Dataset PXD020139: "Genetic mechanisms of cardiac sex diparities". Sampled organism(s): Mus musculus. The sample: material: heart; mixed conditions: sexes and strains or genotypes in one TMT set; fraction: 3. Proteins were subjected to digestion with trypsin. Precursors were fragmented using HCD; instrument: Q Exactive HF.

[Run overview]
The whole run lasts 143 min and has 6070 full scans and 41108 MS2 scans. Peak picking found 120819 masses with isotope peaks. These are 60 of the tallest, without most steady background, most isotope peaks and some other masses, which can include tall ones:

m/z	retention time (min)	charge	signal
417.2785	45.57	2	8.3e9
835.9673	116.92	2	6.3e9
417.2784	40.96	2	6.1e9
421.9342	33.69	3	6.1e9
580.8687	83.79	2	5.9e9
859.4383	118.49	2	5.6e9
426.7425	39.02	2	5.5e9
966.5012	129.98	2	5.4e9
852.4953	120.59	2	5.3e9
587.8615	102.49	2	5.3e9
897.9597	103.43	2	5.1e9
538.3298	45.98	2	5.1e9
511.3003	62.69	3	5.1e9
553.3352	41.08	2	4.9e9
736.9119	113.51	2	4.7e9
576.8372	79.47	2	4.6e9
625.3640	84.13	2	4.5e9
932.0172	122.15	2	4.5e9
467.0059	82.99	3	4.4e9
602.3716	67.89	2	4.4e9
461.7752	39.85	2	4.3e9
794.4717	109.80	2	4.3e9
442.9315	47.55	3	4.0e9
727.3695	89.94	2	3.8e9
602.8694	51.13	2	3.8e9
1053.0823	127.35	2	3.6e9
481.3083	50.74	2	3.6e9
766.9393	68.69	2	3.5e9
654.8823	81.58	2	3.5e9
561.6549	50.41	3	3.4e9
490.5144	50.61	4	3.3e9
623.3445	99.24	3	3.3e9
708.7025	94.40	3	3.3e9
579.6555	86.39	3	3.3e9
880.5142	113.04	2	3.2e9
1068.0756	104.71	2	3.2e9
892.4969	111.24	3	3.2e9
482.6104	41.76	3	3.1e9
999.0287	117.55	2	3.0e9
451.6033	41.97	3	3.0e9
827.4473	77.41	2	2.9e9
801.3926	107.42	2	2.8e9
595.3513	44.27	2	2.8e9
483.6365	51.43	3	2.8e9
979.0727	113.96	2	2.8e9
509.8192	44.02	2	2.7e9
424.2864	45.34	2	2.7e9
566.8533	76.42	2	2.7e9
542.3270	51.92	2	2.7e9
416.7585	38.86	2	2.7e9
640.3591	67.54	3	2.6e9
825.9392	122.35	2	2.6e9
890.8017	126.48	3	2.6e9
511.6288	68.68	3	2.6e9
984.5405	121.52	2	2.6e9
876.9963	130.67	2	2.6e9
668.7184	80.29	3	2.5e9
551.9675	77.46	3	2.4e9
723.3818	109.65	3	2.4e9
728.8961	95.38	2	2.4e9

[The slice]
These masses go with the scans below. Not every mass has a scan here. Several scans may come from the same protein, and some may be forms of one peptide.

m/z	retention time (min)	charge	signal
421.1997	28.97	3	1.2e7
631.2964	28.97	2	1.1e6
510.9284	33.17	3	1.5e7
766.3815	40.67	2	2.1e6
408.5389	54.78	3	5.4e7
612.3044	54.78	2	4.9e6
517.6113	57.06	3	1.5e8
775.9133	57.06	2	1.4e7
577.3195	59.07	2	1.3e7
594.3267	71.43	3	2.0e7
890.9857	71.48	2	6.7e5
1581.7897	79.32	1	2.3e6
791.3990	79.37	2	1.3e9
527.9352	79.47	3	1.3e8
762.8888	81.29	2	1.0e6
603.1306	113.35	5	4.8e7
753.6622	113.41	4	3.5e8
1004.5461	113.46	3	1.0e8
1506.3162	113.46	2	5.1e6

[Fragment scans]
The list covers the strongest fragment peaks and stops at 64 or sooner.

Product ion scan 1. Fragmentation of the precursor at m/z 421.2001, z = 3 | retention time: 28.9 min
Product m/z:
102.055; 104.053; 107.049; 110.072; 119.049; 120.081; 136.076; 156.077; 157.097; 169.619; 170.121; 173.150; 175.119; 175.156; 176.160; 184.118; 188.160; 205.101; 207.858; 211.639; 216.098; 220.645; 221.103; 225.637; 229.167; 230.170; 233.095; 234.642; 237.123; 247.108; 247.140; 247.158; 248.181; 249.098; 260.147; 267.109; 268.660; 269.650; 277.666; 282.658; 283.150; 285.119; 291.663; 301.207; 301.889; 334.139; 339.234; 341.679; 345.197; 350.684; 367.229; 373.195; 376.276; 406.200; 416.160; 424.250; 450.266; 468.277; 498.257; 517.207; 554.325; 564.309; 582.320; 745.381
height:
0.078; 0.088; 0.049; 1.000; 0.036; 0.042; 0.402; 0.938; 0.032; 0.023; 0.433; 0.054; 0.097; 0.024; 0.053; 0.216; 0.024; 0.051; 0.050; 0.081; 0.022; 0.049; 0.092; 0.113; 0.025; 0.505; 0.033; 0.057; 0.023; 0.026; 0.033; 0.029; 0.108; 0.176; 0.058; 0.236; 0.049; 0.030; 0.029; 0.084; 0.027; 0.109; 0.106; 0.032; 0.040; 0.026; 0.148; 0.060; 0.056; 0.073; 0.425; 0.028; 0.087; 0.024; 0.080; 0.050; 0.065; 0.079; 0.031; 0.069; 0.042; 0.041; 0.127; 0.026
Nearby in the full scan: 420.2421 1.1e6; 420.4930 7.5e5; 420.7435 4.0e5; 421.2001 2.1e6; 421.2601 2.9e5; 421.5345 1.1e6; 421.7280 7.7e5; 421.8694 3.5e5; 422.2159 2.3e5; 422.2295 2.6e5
Candidates:
* (tmt)-HTNYTMEH | 99%
Protein: Alpha-actinin-2 (Actn2, Q9JI91) (or a close relative)
Fragment assignments: 102.06 is E immonium; 104.05 is M immonium; 110.07 is H immonium; 136.08 is Y immonium; 156.08 is y1; 184.12 is b1(2+); 205.10 is int. TM-CO; 216.10 is int. TN; 225.64 is b2-H2O(2+); 230.17 is whole tag; 233.10 is int. TM; 234.64 is b2(2+); 267.11 is y2-H2O; 282.66 is b3-H2O(2+); 283.15 is b3-NH3(2+); 285.12 is y2; 291.66 is b3(2+); 339.23 is a1; 367.23 is b1; 373.20 is b4(2+); 416.16 is y3; 450.27 is b2-H2O; 468.28 is b2; 517.21 is y4; 554.33 is a3; 564.31 is b3-H2O; 582.32 is b3; 745.38 is b4

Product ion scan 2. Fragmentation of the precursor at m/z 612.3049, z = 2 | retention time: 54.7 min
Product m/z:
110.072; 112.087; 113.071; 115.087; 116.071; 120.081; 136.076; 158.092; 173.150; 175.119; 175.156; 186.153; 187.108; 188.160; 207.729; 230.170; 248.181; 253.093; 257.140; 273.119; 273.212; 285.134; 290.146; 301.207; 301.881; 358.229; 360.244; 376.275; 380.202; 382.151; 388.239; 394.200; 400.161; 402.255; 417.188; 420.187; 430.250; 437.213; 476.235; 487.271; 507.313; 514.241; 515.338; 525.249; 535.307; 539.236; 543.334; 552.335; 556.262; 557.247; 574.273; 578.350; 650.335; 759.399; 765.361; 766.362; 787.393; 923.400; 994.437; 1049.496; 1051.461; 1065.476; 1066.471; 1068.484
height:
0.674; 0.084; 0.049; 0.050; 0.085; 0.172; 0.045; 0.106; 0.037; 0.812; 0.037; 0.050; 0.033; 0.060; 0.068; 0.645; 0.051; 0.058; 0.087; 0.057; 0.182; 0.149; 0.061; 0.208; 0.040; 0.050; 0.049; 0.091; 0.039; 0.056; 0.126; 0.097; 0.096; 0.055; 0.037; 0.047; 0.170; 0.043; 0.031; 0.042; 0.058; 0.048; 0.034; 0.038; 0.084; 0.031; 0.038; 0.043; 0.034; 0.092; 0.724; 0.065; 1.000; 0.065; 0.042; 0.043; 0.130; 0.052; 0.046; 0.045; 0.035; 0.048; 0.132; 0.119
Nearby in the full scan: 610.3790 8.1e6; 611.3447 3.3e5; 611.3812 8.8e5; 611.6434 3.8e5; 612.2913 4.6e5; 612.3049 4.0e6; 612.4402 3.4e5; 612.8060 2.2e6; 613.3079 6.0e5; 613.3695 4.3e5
Candidates:
* (tmt)-ASFN(deam)HFDR | 99%
Protein: Alpha-actinin-2 (Actn2, Q9JI91) (or a close relative)
Fragment assignments: 110.07 is H immonium; 112.09 is R-NH3 immonium; 120.08 is F immonium; 158.09 is y1-NH3; 175.12 is y1; 230.17 is whole tag; 253.09 is int. N(deam)H; 257.14 is int. HF-CO; 273.12 is y2-NH3; 273.21 is a1; 285.13 is int. HF; 290.15 is y2; 301.21 is b1; 360.24 is a2; 388.24 is b2; 394.20 is b5(2+); 400.16 is int. FN(deam)H; 420.19 is y3-NH3; 437.21 is y3; 507.31 is a3; 525.25 is b7(2+); 535.31 is b3; 556.26 is y4-H2O; 557.25 is y4-NH3; 574.27 is y4; 650.34 is b4; 759.40 is a5; 787.39 is b5; 923.40 is y7; 1049.50 is b7

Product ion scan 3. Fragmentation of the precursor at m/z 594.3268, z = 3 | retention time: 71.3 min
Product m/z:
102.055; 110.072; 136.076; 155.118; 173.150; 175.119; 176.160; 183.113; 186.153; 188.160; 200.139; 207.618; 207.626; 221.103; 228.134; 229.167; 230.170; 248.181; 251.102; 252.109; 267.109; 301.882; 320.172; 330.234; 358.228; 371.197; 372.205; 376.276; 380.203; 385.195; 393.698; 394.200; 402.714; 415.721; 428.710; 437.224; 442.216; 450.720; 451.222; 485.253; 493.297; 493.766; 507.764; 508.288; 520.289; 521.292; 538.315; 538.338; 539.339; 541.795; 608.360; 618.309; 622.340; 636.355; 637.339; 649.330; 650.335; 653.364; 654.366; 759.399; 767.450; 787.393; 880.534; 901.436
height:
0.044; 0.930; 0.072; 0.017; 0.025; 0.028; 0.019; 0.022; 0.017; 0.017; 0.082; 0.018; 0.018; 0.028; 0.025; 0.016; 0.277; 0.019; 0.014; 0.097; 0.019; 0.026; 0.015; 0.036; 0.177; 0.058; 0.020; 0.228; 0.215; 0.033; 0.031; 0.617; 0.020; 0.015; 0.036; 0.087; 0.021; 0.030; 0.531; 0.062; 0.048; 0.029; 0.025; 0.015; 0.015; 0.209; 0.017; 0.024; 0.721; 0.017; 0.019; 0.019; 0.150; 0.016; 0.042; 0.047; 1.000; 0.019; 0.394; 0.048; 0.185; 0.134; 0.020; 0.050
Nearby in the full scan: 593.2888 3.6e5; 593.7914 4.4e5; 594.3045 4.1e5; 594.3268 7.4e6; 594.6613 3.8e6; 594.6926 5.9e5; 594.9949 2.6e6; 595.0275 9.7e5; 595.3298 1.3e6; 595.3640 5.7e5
Candidates:
* (tmt)-QYEHNIIN(deam)YK(tmt) | 99%
Protein: Alpha-actinin-2 (Actn2, Q9JI91)
Fragment assignments: 102.06 is E immonium; 110.07 is H immonium; 136.08 is Y immonium; 200.14 is int. NI-CO; 228.13 is int. NI; 230.17 is whole tag; 252.11 is int. HN; 267.11 is int. EH; 330.23 is a1; 358.23 is b1; 376.28 is y1; 385.20 is b4-H2O(2+); 394.20 is b4(2+); 442.22 is b5-H2O(2+); 451.22 is b5(2+); 493.30 is a2; 507.76 is b6(2+); 521.29 is b2; 539.34 is y2; 622.34 is a3; 636.36 is y3-H2O; 637.34 is y3-NH3; 650.34 is b3; 654.37 is y3; 759.40 is a4; 767.45 is y4; 787.39 is b4; 880.53 is y5; 901.44 is b5

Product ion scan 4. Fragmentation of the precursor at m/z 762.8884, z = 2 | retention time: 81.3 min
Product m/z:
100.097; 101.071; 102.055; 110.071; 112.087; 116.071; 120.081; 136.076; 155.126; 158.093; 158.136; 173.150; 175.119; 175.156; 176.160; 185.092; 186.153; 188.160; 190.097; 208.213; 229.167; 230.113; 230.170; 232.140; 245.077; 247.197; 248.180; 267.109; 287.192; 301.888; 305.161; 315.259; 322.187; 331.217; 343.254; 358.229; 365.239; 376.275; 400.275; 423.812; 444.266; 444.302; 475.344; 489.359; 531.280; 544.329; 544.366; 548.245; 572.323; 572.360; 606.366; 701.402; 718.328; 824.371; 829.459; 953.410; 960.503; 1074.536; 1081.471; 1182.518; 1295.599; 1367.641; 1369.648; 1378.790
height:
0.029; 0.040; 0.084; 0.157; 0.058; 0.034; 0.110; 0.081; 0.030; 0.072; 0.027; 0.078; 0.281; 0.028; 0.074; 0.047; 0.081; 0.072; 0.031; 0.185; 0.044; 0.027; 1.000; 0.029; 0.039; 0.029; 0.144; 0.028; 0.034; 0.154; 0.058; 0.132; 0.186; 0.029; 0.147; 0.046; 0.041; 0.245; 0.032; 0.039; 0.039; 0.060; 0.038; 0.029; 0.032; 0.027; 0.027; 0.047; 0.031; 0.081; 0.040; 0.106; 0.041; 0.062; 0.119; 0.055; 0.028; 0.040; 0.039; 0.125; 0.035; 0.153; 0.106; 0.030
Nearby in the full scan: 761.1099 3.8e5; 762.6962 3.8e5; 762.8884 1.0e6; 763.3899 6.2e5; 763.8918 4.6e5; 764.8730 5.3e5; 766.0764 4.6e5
Candidates:
* (tmt)-ITQEQMNEFR | 99%
Protein: Alpha-actinin-2 (Actn2, Q9JI91)
Fragment assignments: 101.07 is Q immonium; 102.06 is E immonium; 112.09 is R-NH3 immonium; 120.08 is F immonium; 158.09 is y1-NH3; 175.12 is y1; 230.17 is whole tag; 305.16 is y2-NH3; 315.26 is a1; 322.19 is y2; 343.25 is b1; 444.30 is b2; 544.37 is a3; 548.25 is y4-NH3; 572.36 is b3; 701.40 is b4; 824.37 is y6; 829.46 is b5; 953.41 is y7; 960.50 is b6; 1074.54 is b7; 1081.47 is y8; 1182.52 is y9

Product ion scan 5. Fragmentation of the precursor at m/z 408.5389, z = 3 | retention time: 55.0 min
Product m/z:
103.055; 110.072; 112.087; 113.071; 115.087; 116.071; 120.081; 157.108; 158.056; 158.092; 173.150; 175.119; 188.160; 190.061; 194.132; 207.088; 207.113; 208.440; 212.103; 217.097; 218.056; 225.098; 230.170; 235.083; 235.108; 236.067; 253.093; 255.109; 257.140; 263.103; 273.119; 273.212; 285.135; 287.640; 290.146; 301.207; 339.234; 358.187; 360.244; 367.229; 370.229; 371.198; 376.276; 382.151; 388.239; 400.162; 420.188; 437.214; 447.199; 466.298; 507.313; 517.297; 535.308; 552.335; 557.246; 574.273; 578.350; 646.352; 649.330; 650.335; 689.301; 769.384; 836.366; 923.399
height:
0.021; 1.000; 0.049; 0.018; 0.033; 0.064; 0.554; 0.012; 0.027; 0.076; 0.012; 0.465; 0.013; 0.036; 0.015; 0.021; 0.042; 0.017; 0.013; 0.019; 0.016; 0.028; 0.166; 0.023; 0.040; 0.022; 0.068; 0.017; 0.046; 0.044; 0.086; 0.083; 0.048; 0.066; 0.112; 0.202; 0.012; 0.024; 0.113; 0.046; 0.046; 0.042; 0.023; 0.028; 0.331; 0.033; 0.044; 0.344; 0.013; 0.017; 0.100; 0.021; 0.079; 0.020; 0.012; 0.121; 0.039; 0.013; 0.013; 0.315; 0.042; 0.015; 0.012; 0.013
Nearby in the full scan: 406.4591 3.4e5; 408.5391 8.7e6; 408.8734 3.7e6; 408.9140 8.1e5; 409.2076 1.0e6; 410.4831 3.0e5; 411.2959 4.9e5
The same neutral mass as scan 2, in a different charge state and at about the same time. Recurring here: that scan's b2, b3, b4, y1, y2, y3, y4 and y7.
Candidates:
* (tmt)-ASFN(deam)HFDR | 99%
Protein: Alpha-actinin-2 (Actn2, Q9JI91) (or a close relative)
Fragment assignments: 110.07 is H immonium; 112.09 is R-NH3 immonium; 120.08 is F immonium; 157.11 is y1-H2O; 158.09 is y1-NH3; 175.12 is y1; 207.11 is int. SF-CO; 217.10 is int. SF-H2O; 225.10 is int. N(deam)H-CO; 230.17 is whole tag; 235.11 is int. SF; 253.09 is int. N(deam)H; 257.14 is int. HF-CO; 263.10 is int. FN(deam); 273.12 is y2-NH3; 273.21 is a1; 285.14 is int. HF; 287.64 is y4(2+); 290.15 is y2; 301.21 is b1; 360.24 is a2; 370.23 is b2-H2O; 388.24 is b2; 400.16 is int. FN(deam)H; 420.19 is y3-NH3; 437.21 is y3; 507.31 is a3; 517.30 is b3-H2O; 535.31 is b3; 557.25 is y4-NH3; 574.27 is y4; 650.34 is b4; 689.30 is y5; 769.38 is b5-H2O; 836.37 is y6; 923.40 is y7

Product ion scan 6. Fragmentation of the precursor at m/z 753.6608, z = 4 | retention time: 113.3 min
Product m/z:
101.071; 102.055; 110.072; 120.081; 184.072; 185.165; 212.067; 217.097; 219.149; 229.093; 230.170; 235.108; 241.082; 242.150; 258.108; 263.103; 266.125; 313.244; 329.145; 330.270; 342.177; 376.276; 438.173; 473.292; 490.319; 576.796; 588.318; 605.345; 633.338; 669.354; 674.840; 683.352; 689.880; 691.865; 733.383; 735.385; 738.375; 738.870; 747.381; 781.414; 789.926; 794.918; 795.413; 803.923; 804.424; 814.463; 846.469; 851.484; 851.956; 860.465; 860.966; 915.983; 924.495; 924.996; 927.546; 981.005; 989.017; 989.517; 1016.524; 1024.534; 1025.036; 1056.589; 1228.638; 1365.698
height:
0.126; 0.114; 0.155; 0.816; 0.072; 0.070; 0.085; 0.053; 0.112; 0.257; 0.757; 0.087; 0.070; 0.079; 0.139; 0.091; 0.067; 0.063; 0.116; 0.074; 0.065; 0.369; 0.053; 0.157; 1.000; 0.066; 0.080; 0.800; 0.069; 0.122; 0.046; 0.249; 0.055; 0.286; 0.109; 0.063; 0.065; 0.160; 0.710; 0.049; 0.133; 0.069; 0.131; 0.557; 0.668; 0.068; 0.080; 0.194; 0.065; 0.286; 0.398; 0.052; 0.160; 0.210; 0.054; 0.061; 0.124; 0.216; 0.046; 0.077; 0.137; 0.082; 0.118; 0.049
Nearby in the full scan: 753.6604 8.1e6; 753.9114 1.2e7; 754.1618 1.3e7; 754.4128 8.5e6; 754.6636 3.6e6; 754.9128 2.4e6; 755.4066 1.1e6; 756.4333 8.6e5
Candidates:
* NNIDK(tmt)LEGDHQLIQEALVFDNK(tmt) | 99%
Protein: Alpha-actinin-2 (Actn2, Q9JI91)
Fragment assignments: 101.07 is Q immonium; 102.06 is E immonium; 110.07 is H immonium; 120.08 is F immonium; 212.07 is b2-NH3; 229.09 is b2; 230.17 is whole tag; 235.11 is int. FD-CO; 242.15 is int. QL; 258.11 is int. QE; 263.10 is int. FD; 266.13 is int. HQ; 329.15 is int. QEA; 342.18 is b3; 376.28 is y1; 438.17 is int. GDHQ; 473.29 is y2-NH3; 490.32 is y2; 588.32 is y3-NH3; 605.35 is y3; 674.84 is b10-NH3(2+); 683.35 is b10(2+); 735.39 is y4-NH3; 738.38 is b11-H2O(2+); 738.87 is b11-NH3(2+); 747.38 is b11(2+); 794.92 is b12-H2O(2+); 795.41 is b12-NH3(2+); 803.92 is b12(2+); 804.42 is b12(2+) isotope; 814.46 is b5; 851.48 is y5; 851.96 is b13-NH3(2+); 860.47 is b13(2+); 860.97 is b13(2+) isotope; 915.98 is b14-NH3(2+); 924.50 is b14(2+); 925.00 is b14(2+) isotope; 927.55 is b6; 989.02 is b15(2+); 989.52 is b15(2+) isotope; 1024.53 is b16(2+); 1025.04 is b16(2+) isotope; 1056.59 is b7; 1228.64 is b9; 1365.70 is b10

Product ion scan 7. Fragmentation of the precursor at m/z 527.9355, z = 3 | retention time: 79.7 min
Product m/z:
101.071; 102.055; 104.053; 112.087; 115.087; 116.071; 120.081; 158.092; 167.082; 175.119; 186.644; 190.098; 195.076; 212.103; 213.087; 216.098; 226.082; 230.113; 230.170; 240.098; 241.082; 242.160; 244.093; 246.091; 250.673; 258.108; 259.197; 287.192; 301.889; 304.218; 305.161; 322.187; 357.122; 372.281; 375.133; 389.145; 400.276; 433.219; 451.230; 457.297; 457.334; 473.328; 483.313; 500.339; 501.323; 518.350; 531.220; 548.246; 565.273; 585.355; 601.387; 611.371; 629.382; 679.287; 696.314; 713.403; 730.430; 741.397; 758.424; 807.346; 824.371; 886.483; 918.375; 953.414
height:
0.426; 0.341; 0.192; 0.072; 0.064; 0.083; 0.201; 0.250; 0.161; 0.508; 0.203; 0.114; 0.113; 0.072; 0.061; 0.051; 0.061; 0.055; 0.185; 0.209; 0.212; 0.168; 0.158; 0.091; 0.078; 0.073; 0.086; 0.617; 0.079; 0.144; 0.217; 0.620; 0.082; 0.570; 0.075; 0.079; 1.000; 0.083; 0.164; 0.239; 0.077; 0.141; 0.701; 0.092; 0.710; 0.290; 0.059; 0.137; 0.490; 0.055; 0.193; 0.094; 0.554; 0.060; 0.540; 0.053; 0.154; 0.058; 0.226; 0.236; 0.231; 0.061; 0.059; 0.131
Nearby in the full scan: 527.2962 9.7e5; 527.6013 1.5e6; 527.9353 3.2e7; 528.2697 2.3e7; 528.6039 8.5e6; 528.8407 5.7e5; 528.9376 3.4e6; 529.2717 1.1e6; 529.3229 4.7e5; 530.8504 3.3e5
Compared with scan 4, the neutral mass is about 57.02 Da heavier. Recurring here: scan 4's y1, y2, y6 and y7. Shifted by that mass: scan 4's b1 to 400.28 (b2 here), b2 to 501.32 (b3 here), b3 to 629.38 (b4 here), b4 to 758.42 (b5 here), b5 to 886.48 (b6 here).
Candidates:
* (tmt)-GITQEQMNEFR | 99%
Protein: Alpha-actinin-2 (Actn2, Q9JI91)
Fragment assignments: 101.07 is Q immonium; 102.06 is E immonium; 104.05 is M immonium; 112.09 is R-NH3 immonium; 120.08 is F immonium; 158.09 is y1-NH3; 175.12 is y1; 212.10 is int. TQ-H2O; 216.10 is int. NE-CO; 226.08 is int. NE-H2O; 230.11 is int. TQ; 230.17 is whole tag; 240.10 is int. QE-H2O; 244.09 is int. NE; 246.09 is int. MN; 258.11 is int. QE; 259.20 is a1; 287.19 is b1; 305.16 is y2-NH3; 322.19 is y2; 357.12 is int. MNE-H2O; 372.28 is a2; 375.13 is int. MNE; 400.28 is b2; 433.22 is y3-H2O; 451.23 is y3; 473.33 is a3; 483.31 is b3-H2O; 501.32 is b3; 548.25 is y4-NH3; 565.27 is y4; 601.39 is a4; 611.37 is b4-H2O; 629.38 is b4; 679.29 is y5-NH3; 696.31 is y5; 730.43 is a5; 741.40 is b5-NH3; 758.42 is b5; 807.35 is y6-NH3; 824.37 is y6; 886.48 is b6; 953.41 is y7

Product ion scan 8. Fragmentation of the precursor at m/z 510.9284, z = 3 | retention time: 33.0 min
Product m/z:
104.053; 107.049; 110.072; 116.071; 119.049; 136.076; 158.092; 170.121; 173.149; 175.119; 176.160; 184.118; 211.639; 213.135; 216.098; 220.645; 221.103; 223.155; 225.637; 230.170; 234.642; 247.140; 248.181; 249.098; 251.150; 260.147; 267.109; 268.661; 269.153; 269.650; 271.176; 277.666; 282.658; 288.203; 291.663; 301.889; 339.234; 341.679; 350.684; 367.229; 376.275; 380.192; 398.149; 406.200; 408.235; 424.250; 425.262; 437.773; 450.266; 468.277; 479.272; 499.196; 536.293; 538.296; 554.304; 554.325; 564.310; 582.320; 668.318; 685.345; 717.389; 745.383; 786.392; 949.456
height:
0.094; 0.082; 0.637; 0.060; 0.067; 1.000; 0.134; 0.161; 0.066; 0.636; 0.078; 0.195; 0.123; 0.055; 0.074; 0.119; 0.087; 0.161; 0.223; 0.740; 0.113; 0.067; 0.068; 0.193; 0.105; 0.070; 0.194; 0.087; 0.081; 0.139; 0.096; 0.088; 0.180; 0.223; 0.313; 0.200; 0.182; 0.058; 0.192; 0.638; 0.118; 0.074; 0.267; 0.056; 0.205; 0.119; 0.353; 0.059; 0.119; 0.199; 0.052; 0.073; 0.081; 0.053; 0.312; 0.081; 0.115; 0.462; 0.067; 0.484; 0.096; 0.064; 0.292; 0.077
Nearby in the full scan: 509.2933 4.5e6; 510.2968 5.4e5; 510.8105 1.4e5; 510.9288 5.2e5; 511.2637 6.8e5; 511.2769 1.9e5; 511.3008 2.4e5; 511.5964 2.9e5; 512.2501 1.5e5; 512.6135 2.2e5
Candidates:
* (tmt)-HTNYTMEHIR | 50%
* (tmt)-HTNYTMEHLR | 50%
The I/L forms fit the peaks equally well.
Protein: Alpha-actinin-2 (Actn2, Q9JI91) (or a close relative)
Fragment assignments (top candidate): 104.05 is M immonium; 110.07 is H immonium; 136.08 is Y immonium; 158.09 is y1-NH3; 175.12 is y1; 184.12 is b1(2+); 213.14 is y3(2+); 216.10 is int. TN; 223.16 is int. HI-CO; 225.64 is b2-H2O(2+); 230.17 is whole tag; 234.64 is b2(2+); 249.10 is int. EH-H2O; 251.15 is int. HI; 267.11 is int. EH; 271.18 is y2-NH3; 282.66 is b3-H2O(2+); 288.20 is y2; 291.66 is b3(2+); 339.23 is a1; 367.23 is b1; 380.19 is int. EHI; 398.15 is int. MEH; 408.24 is y3-NH3; 425.26 is y3; 450.27 is b2-H2O; 468.28 is b2; 499.20 is int. TMEH; 536.29 is y4-H2O; 554.30 is y4; 554.33 is a3; 564.31 is b3-H2O; 582.32 is b3; 668.32 is y5-NH3; 685.35 is y5; 717.39 is a4; 745.38 is b4; 786.39 is y6; 949.46 is y7

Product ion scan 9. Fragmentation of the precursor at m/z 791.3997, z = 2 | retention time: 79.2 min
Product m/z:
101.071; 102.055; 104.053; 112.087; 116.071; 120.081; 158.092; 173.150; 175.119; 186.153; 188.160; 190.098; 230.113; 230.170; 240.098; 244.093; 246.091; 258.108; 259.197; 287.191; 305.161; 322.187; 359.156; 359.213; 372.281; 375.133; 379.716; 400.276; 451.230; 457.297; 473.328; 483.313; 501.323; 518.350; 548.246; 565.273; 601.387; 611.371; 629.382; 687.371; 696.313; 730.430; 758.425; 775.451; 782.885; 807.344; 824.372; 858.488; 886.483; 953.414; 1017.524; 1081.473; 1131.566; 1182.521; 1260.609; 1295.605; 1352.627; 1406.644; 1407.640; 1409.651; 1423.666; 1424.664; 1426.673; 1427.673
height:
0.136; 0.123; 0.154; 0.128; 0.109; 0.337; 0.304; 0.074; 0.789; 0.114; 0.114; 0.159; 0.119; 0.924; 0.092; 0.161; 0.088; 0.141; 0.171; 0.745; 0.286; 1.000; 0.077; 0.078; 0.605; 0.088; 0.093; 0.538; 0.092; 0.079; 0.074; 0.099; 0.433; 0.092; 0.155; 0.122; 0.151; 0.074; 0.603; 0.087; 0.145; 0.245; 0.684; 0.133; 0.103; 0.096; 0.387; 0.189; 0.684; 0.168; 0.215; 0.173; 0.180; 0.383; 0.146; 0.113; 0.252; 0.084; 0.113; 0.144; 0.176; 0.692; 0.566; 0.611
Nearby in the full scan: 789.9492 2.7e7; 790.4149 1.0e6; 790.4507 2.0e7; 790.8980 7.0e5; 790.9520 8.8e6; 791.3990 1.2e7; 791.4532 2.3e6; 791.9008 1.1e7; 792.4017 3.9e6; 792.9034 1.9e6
The same neutral mass as scan 7, in a different charge state. Shared peaks include scan 7's b6, y1, y2, y3, y4, y5, y6 and y7.
Candidates:
* (tmt)-GITQEQMNEFR | 99%
Protein: Alpha-actinin-2 (Actn2, Q9JI91)
Fragment assignments: 101.07 is Q immonium; 102.06 is E immonium; 104.05 is M immonium; 112.09 is R-NH3 immonium; 120.08 is F immonium; 158.09 is y1-NH3; 175.12 is y1; 230.11 is int. TQ; 230.17 is whole tag; 240.10 is int. QE-H2O; 244.09 is int. NE; 246.09 is int. MN; 258.11 is int. QE; 259.20 is a1; 287.19 is b1; 305.16 is y2-NH3; 322.19 is y2; 359.16 is int. TQE; 372.28 is a2; 375.13 is int. MNE; 400.28 is b2; 451.23 is y3; 473.33 is a3; 483.31 is b3-H2O; 501.32 is b3; 548.25 is y4-NH3; 565.27 is y4; 601.39 is a4; 611.37 is b4-H2O; 629.38 is b4; 696.31 is y5; 730.43 is a5; 758.43 is b5; 782.89 is parent-NH3(2+); 807.34 is y6-NH3; 824.37 is y6; 858.49 is a6; 886.48 is b6; 953.41 is y7; 1017.52 is b7; 1081.47 is y8; 1131.57 is b8; 1182.52 is y9; 1260.61 is b9; 1295.61 is y10

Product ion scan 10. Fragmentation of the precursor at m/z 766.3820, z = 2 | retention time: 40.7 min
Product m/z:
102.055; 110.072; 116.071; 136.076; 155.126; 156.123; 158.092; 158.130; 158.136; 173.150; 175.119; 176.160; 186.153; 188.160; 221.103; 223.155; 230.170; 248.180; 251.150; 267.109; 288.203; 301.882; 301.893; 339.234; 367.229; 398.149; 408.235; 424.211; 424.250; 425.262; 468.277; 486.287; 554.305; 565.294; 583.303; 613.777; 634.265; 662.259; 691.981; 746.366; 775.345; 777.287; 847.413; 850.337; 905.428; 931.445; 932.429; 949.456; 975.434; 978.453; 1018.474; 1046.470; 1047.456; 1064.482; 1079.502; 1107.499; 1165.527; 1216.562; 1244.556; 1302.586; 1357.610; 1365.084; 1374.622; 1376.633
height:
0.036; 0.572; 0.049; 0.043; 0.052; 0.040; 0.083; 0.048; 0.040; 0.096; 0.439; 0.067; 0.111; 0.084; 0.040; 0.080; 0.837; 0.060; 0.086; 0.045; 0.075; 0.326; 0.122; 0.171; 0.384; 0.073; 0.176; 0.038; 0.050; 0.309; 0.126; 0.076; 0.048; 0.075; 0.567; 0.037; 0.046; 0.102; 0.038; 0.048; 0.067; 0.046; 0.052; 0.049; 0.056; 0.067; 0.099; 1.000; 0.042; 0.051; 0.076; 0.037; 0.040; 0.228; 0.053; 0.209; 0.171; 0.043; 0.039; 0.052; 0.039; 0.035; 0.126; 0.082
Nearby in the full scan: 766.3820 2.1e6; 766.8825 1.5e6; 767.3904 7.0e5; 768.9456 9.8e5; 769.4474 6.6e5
Candidates:
* (tmt)-HTN(deam)YTMEHIR | 50%
* (tmt)-HTN(deam)YTMEHLR | 50%
The I/L forms fit the peaks equally well.
Protein: Alpha-actinin-2 (Actn2, Q9JI91) (or a close relative)
Fragment assignments (top candidate): 102.06 is E immonium; 110.07 is H immonium; 136.08 is Y immonium; 158.09 is y1-NH3; 175.12 is y1; 223.16 is int. HI-CO; 230.17 is whole tag; 251.15 is int. HI; 267.11 is int. EH; 288.20 is y2; 339.23 is a1; 367.23 is b1; 398.15 is int. MEH; 408.24 is y3-NH3; 424.21 is b5(2+); 425.26 is y3; 468.28 is b2; 554.31 is y4; 565.29 is b3-H2O; 583.30 is b3; 613.78 is b8-H2O(2+); 746.37 is b4; 847.41 is b5; 931.45 is y7-H2O; 932.43 is y7-NH3; 949.46 is y7; 978.45 is b6; 1046.47 is y8-H2O; 1047.46 is y8-NH3; 1064.48 is y8; 1079.50 is a7; 1107.50 is b7; 1165.53 is y9; 1216.56 is a8; 1244.56 is b8

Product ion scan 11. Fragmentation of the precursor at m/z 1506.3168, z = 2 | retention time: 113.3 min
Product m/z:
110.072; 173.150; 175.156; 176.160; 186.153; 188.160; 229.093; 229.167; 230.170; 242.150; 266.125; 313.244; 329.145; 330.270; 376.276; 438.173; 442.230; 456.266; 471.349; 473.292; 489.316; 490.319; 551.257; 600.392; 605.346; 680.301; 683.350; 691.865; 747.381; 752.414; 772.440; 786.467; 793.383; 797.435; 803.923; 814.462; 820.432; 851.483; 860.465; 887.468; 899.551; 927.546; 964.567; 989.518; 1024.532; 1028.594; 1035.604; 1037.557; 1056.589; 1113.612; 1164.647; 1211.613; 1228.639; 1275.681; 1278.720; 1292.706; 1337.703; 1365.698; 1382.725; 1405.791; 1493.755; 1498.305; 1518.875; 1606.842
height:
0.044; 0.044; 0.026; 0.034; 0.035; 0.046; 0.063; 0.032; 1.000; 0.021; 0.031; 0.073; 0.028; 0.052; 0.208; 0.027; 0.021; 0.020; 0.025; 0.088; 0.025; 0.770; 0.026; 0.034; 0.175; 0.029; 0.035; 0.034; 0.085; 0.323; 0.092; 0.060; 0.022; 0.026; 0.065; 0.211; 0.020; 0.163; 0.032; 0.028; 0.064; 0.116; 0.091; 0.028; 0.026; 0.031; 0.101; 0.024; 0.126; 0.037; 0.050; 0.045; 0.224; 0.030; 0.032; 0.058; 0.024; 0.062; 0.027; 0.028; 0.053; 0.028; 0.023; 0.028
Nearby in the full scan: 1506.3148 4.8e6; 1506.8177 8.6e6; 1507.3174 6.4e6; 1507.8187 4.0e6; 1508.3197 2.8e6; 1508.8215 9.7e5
The same neutral mass as scan 6, at another charge and at about the same time. The peaks in common include scan 6's b11(2+), b12(2+), b13(2+), b16(2+), y1, y2, y3 and y5.
Candidates:
* NNIDK(tmt)LEGDHQLIQEALVFDNK(tmt) | 99%
Protein: Alpha-actinin-2 (Actn2, Q9JI91)
Fragment assignments: 110.07 is H immonium; 229.09 is b2; 230.17 is whole tag; 242.15 is int. QL; 266.13 is int. HQ; 329.15 is int. QEA; 376.28 is y1; 438.17 is int. GDHQ; 442.23 is int. IQEA; 471.35 is int. K(tmt)L; 473.29 is y2-NH3; 490.32 is y2; 600.39 is int. K(tmt)LE; 605.35 is y3; 747.38 is b11(2+); 752.41 is y4; 786.47 is a5; 797.44 is b5-NH3; 803.92 is b12(2+); 814.46 is b5; 851.48 is y5; 860.47 is b13(2+); 899.55 is a6; 927.55 is b6; 964.57 is y6; 1024.53 is b16(2+); 1028.59 is a7; 1035.60 is y7; 1056.59 is b7; 1113.61 is b8; 1164.65 is y8; 1211.61 is b9-NH3; 1228.64 is b9; 1275.68 is y9-NH3; 1292.71 is y9; 1337.70 is a10; 1365.70 is b10; 1405.79 is y10; 1493.76 is b11; 1518.88 is y11; 1606.84 is b12

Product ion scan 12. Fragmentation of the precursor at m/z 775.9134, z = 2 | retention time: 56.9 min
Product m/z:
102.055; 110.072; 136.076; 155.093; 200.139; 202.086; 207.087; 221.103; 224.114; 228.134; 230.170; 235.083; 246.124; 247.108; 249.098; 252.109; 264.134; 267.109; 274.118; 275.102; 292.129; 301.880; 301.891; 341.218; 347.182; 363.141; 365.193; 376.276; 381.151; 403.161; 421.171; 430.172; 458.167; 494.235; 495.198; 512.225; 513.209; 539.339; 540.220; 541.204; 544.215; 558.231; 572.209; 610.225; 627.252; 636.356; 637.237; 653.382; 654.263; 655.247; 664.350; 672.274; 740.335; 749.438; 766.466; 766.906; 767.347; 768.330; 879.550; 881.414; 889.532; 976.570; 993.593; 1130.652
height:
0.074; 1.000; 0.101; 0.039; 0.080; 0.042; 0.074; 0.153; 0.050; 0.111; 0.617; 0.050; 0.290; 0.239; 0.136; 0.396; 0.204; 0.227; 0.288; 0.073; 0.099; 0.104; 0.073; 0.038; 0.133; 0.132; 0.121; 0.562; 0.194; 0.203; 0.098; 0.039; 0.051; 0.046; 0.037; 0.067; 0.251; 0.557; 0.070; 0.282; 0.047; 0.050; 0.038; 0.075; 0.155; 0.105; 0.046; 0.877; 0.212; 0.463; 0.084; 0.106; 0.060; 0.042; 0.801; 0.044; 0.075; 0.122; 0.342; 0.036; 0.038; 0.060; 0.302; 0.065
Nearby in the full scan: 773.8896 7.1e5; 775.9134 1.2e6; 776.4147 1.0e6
Candidates:
* QYEHNIINYK(tmt) | 99%
Protein: Alpha-actinin-2 (Actn2, Q9JI91)
Fragment assignments: 102.06 is E immonium; 110.07 is H immonium; 136.08 is Y immonium; 200.14 is int. NI-CO; 224.11 is int. HN-CO; 228.13 is int. NI; 230.17 is whole tag; 249.10 is int. EH-H2O; 252.11 is int. HN; 264.13 is a2; 267.11 is int. EH; 274.12 is b2-H2O; 275.10 is b2-NH3; 292.13 is b2; 341.22 is int. NII; 363.14 is int. EHN-H2O; 365.19 is int. HNI; 376.28 is y1; 381.15 is int. EHN; 403.16 is b3-H2O; 421.17 is b3; 430.17 is int. YEH; 494.24 is int. EHNI; 539.34 is y2; 540.22 is b4-H2O; 541.20 is b4-NH3; 544.22 is int. YEHN; 558.23 is b4; 636.36 is y3-NH3; 653.38 is y3; 654.26 is b5-H2O; 655.25 is b5-NH3; 672.27 is b5; 749.44 is y4-NH3; 766.47 is y4; 766.91 is parent-H2O(2+); 767.35 is b6-H2O; 768.33 is b6-NH3; 879.55 is y5; 881.41 is b7-NH3; 976.57 is y6-NH3; 993.59 is y6; 1130.65 is y7

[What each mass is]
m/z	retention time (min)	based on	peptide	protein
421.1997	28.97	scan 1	(tmt)-HTNYTMEH	Actn2 (or a close relative)
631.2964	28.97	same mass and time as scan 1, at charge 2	(tmt)-HTNYTMEH	Actn2 (or a close relative)
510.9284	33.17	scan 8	(tmt)-HTNYTMEHIR (I or L uncertain)	Actn2 (or a close relative)
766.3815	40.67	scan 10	(tmt)-HTN(deam)YTMEHIR (I or L uncertain)	Actn2 (or a close relative)
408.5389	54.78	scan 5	(tmt)-ASFN(deam)HFDR	Actn2 (or a close relative)
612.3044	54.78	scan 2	(tmt)-ASFN(deam)HFDR	Actn2 (or a close relative)
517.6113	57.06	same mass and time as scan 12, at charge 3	QYEHNIINYK(tmt)	Actn2
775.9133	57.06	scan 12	QYEHNIINYK(tmt)	Actn2
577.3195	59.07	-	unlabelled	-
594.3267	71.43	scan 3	(tmt)-QYEHNIIN(deam)YK(tmt)	Actn2
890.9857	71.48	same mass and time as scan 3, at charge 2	(tmt)-QYEHNIIN(deam)YK(tmt)	Actn2
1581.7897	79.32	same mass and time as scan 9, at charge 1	(tmt)-GITQEQMNEFR	Actn2
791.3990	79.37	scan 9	(tmt)-GITQEQMNEFR	Actn2
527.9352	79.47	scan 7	(tmt)-GITQEQMNEFR	Actn2
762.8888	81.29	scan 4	(tmt)-ITQEQMNEFR	Actn2
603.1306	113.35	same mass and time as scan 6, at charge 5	NNIDK(tmt)LEGDHQLIQEALVFDNK(tmt)	Actn2
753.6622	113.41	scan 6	NNIDK(tmt)LEGDHQLIQEALVFDNK(tmt)	Actn2
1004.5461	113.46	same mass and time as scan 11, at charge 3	NNIDK(tmt)LEGDHQLIQEALVFDNK(tmt)	Actn2
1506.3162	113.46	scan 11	NNIDK(tmt)LEGDHQLIQEALVFDNK(tmt)	Actn2

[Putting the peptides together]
- Scans 1, 2, 3, 4, 5, 6, 7, 8, 9, 10, 11 and 12: 7 peptides of Alpha-actinin-2 (Actn2, Q9JI91). These scans cover residues 680-721 and 749-767 of its 894 residues. 3 of the peptides could also come from a close relative.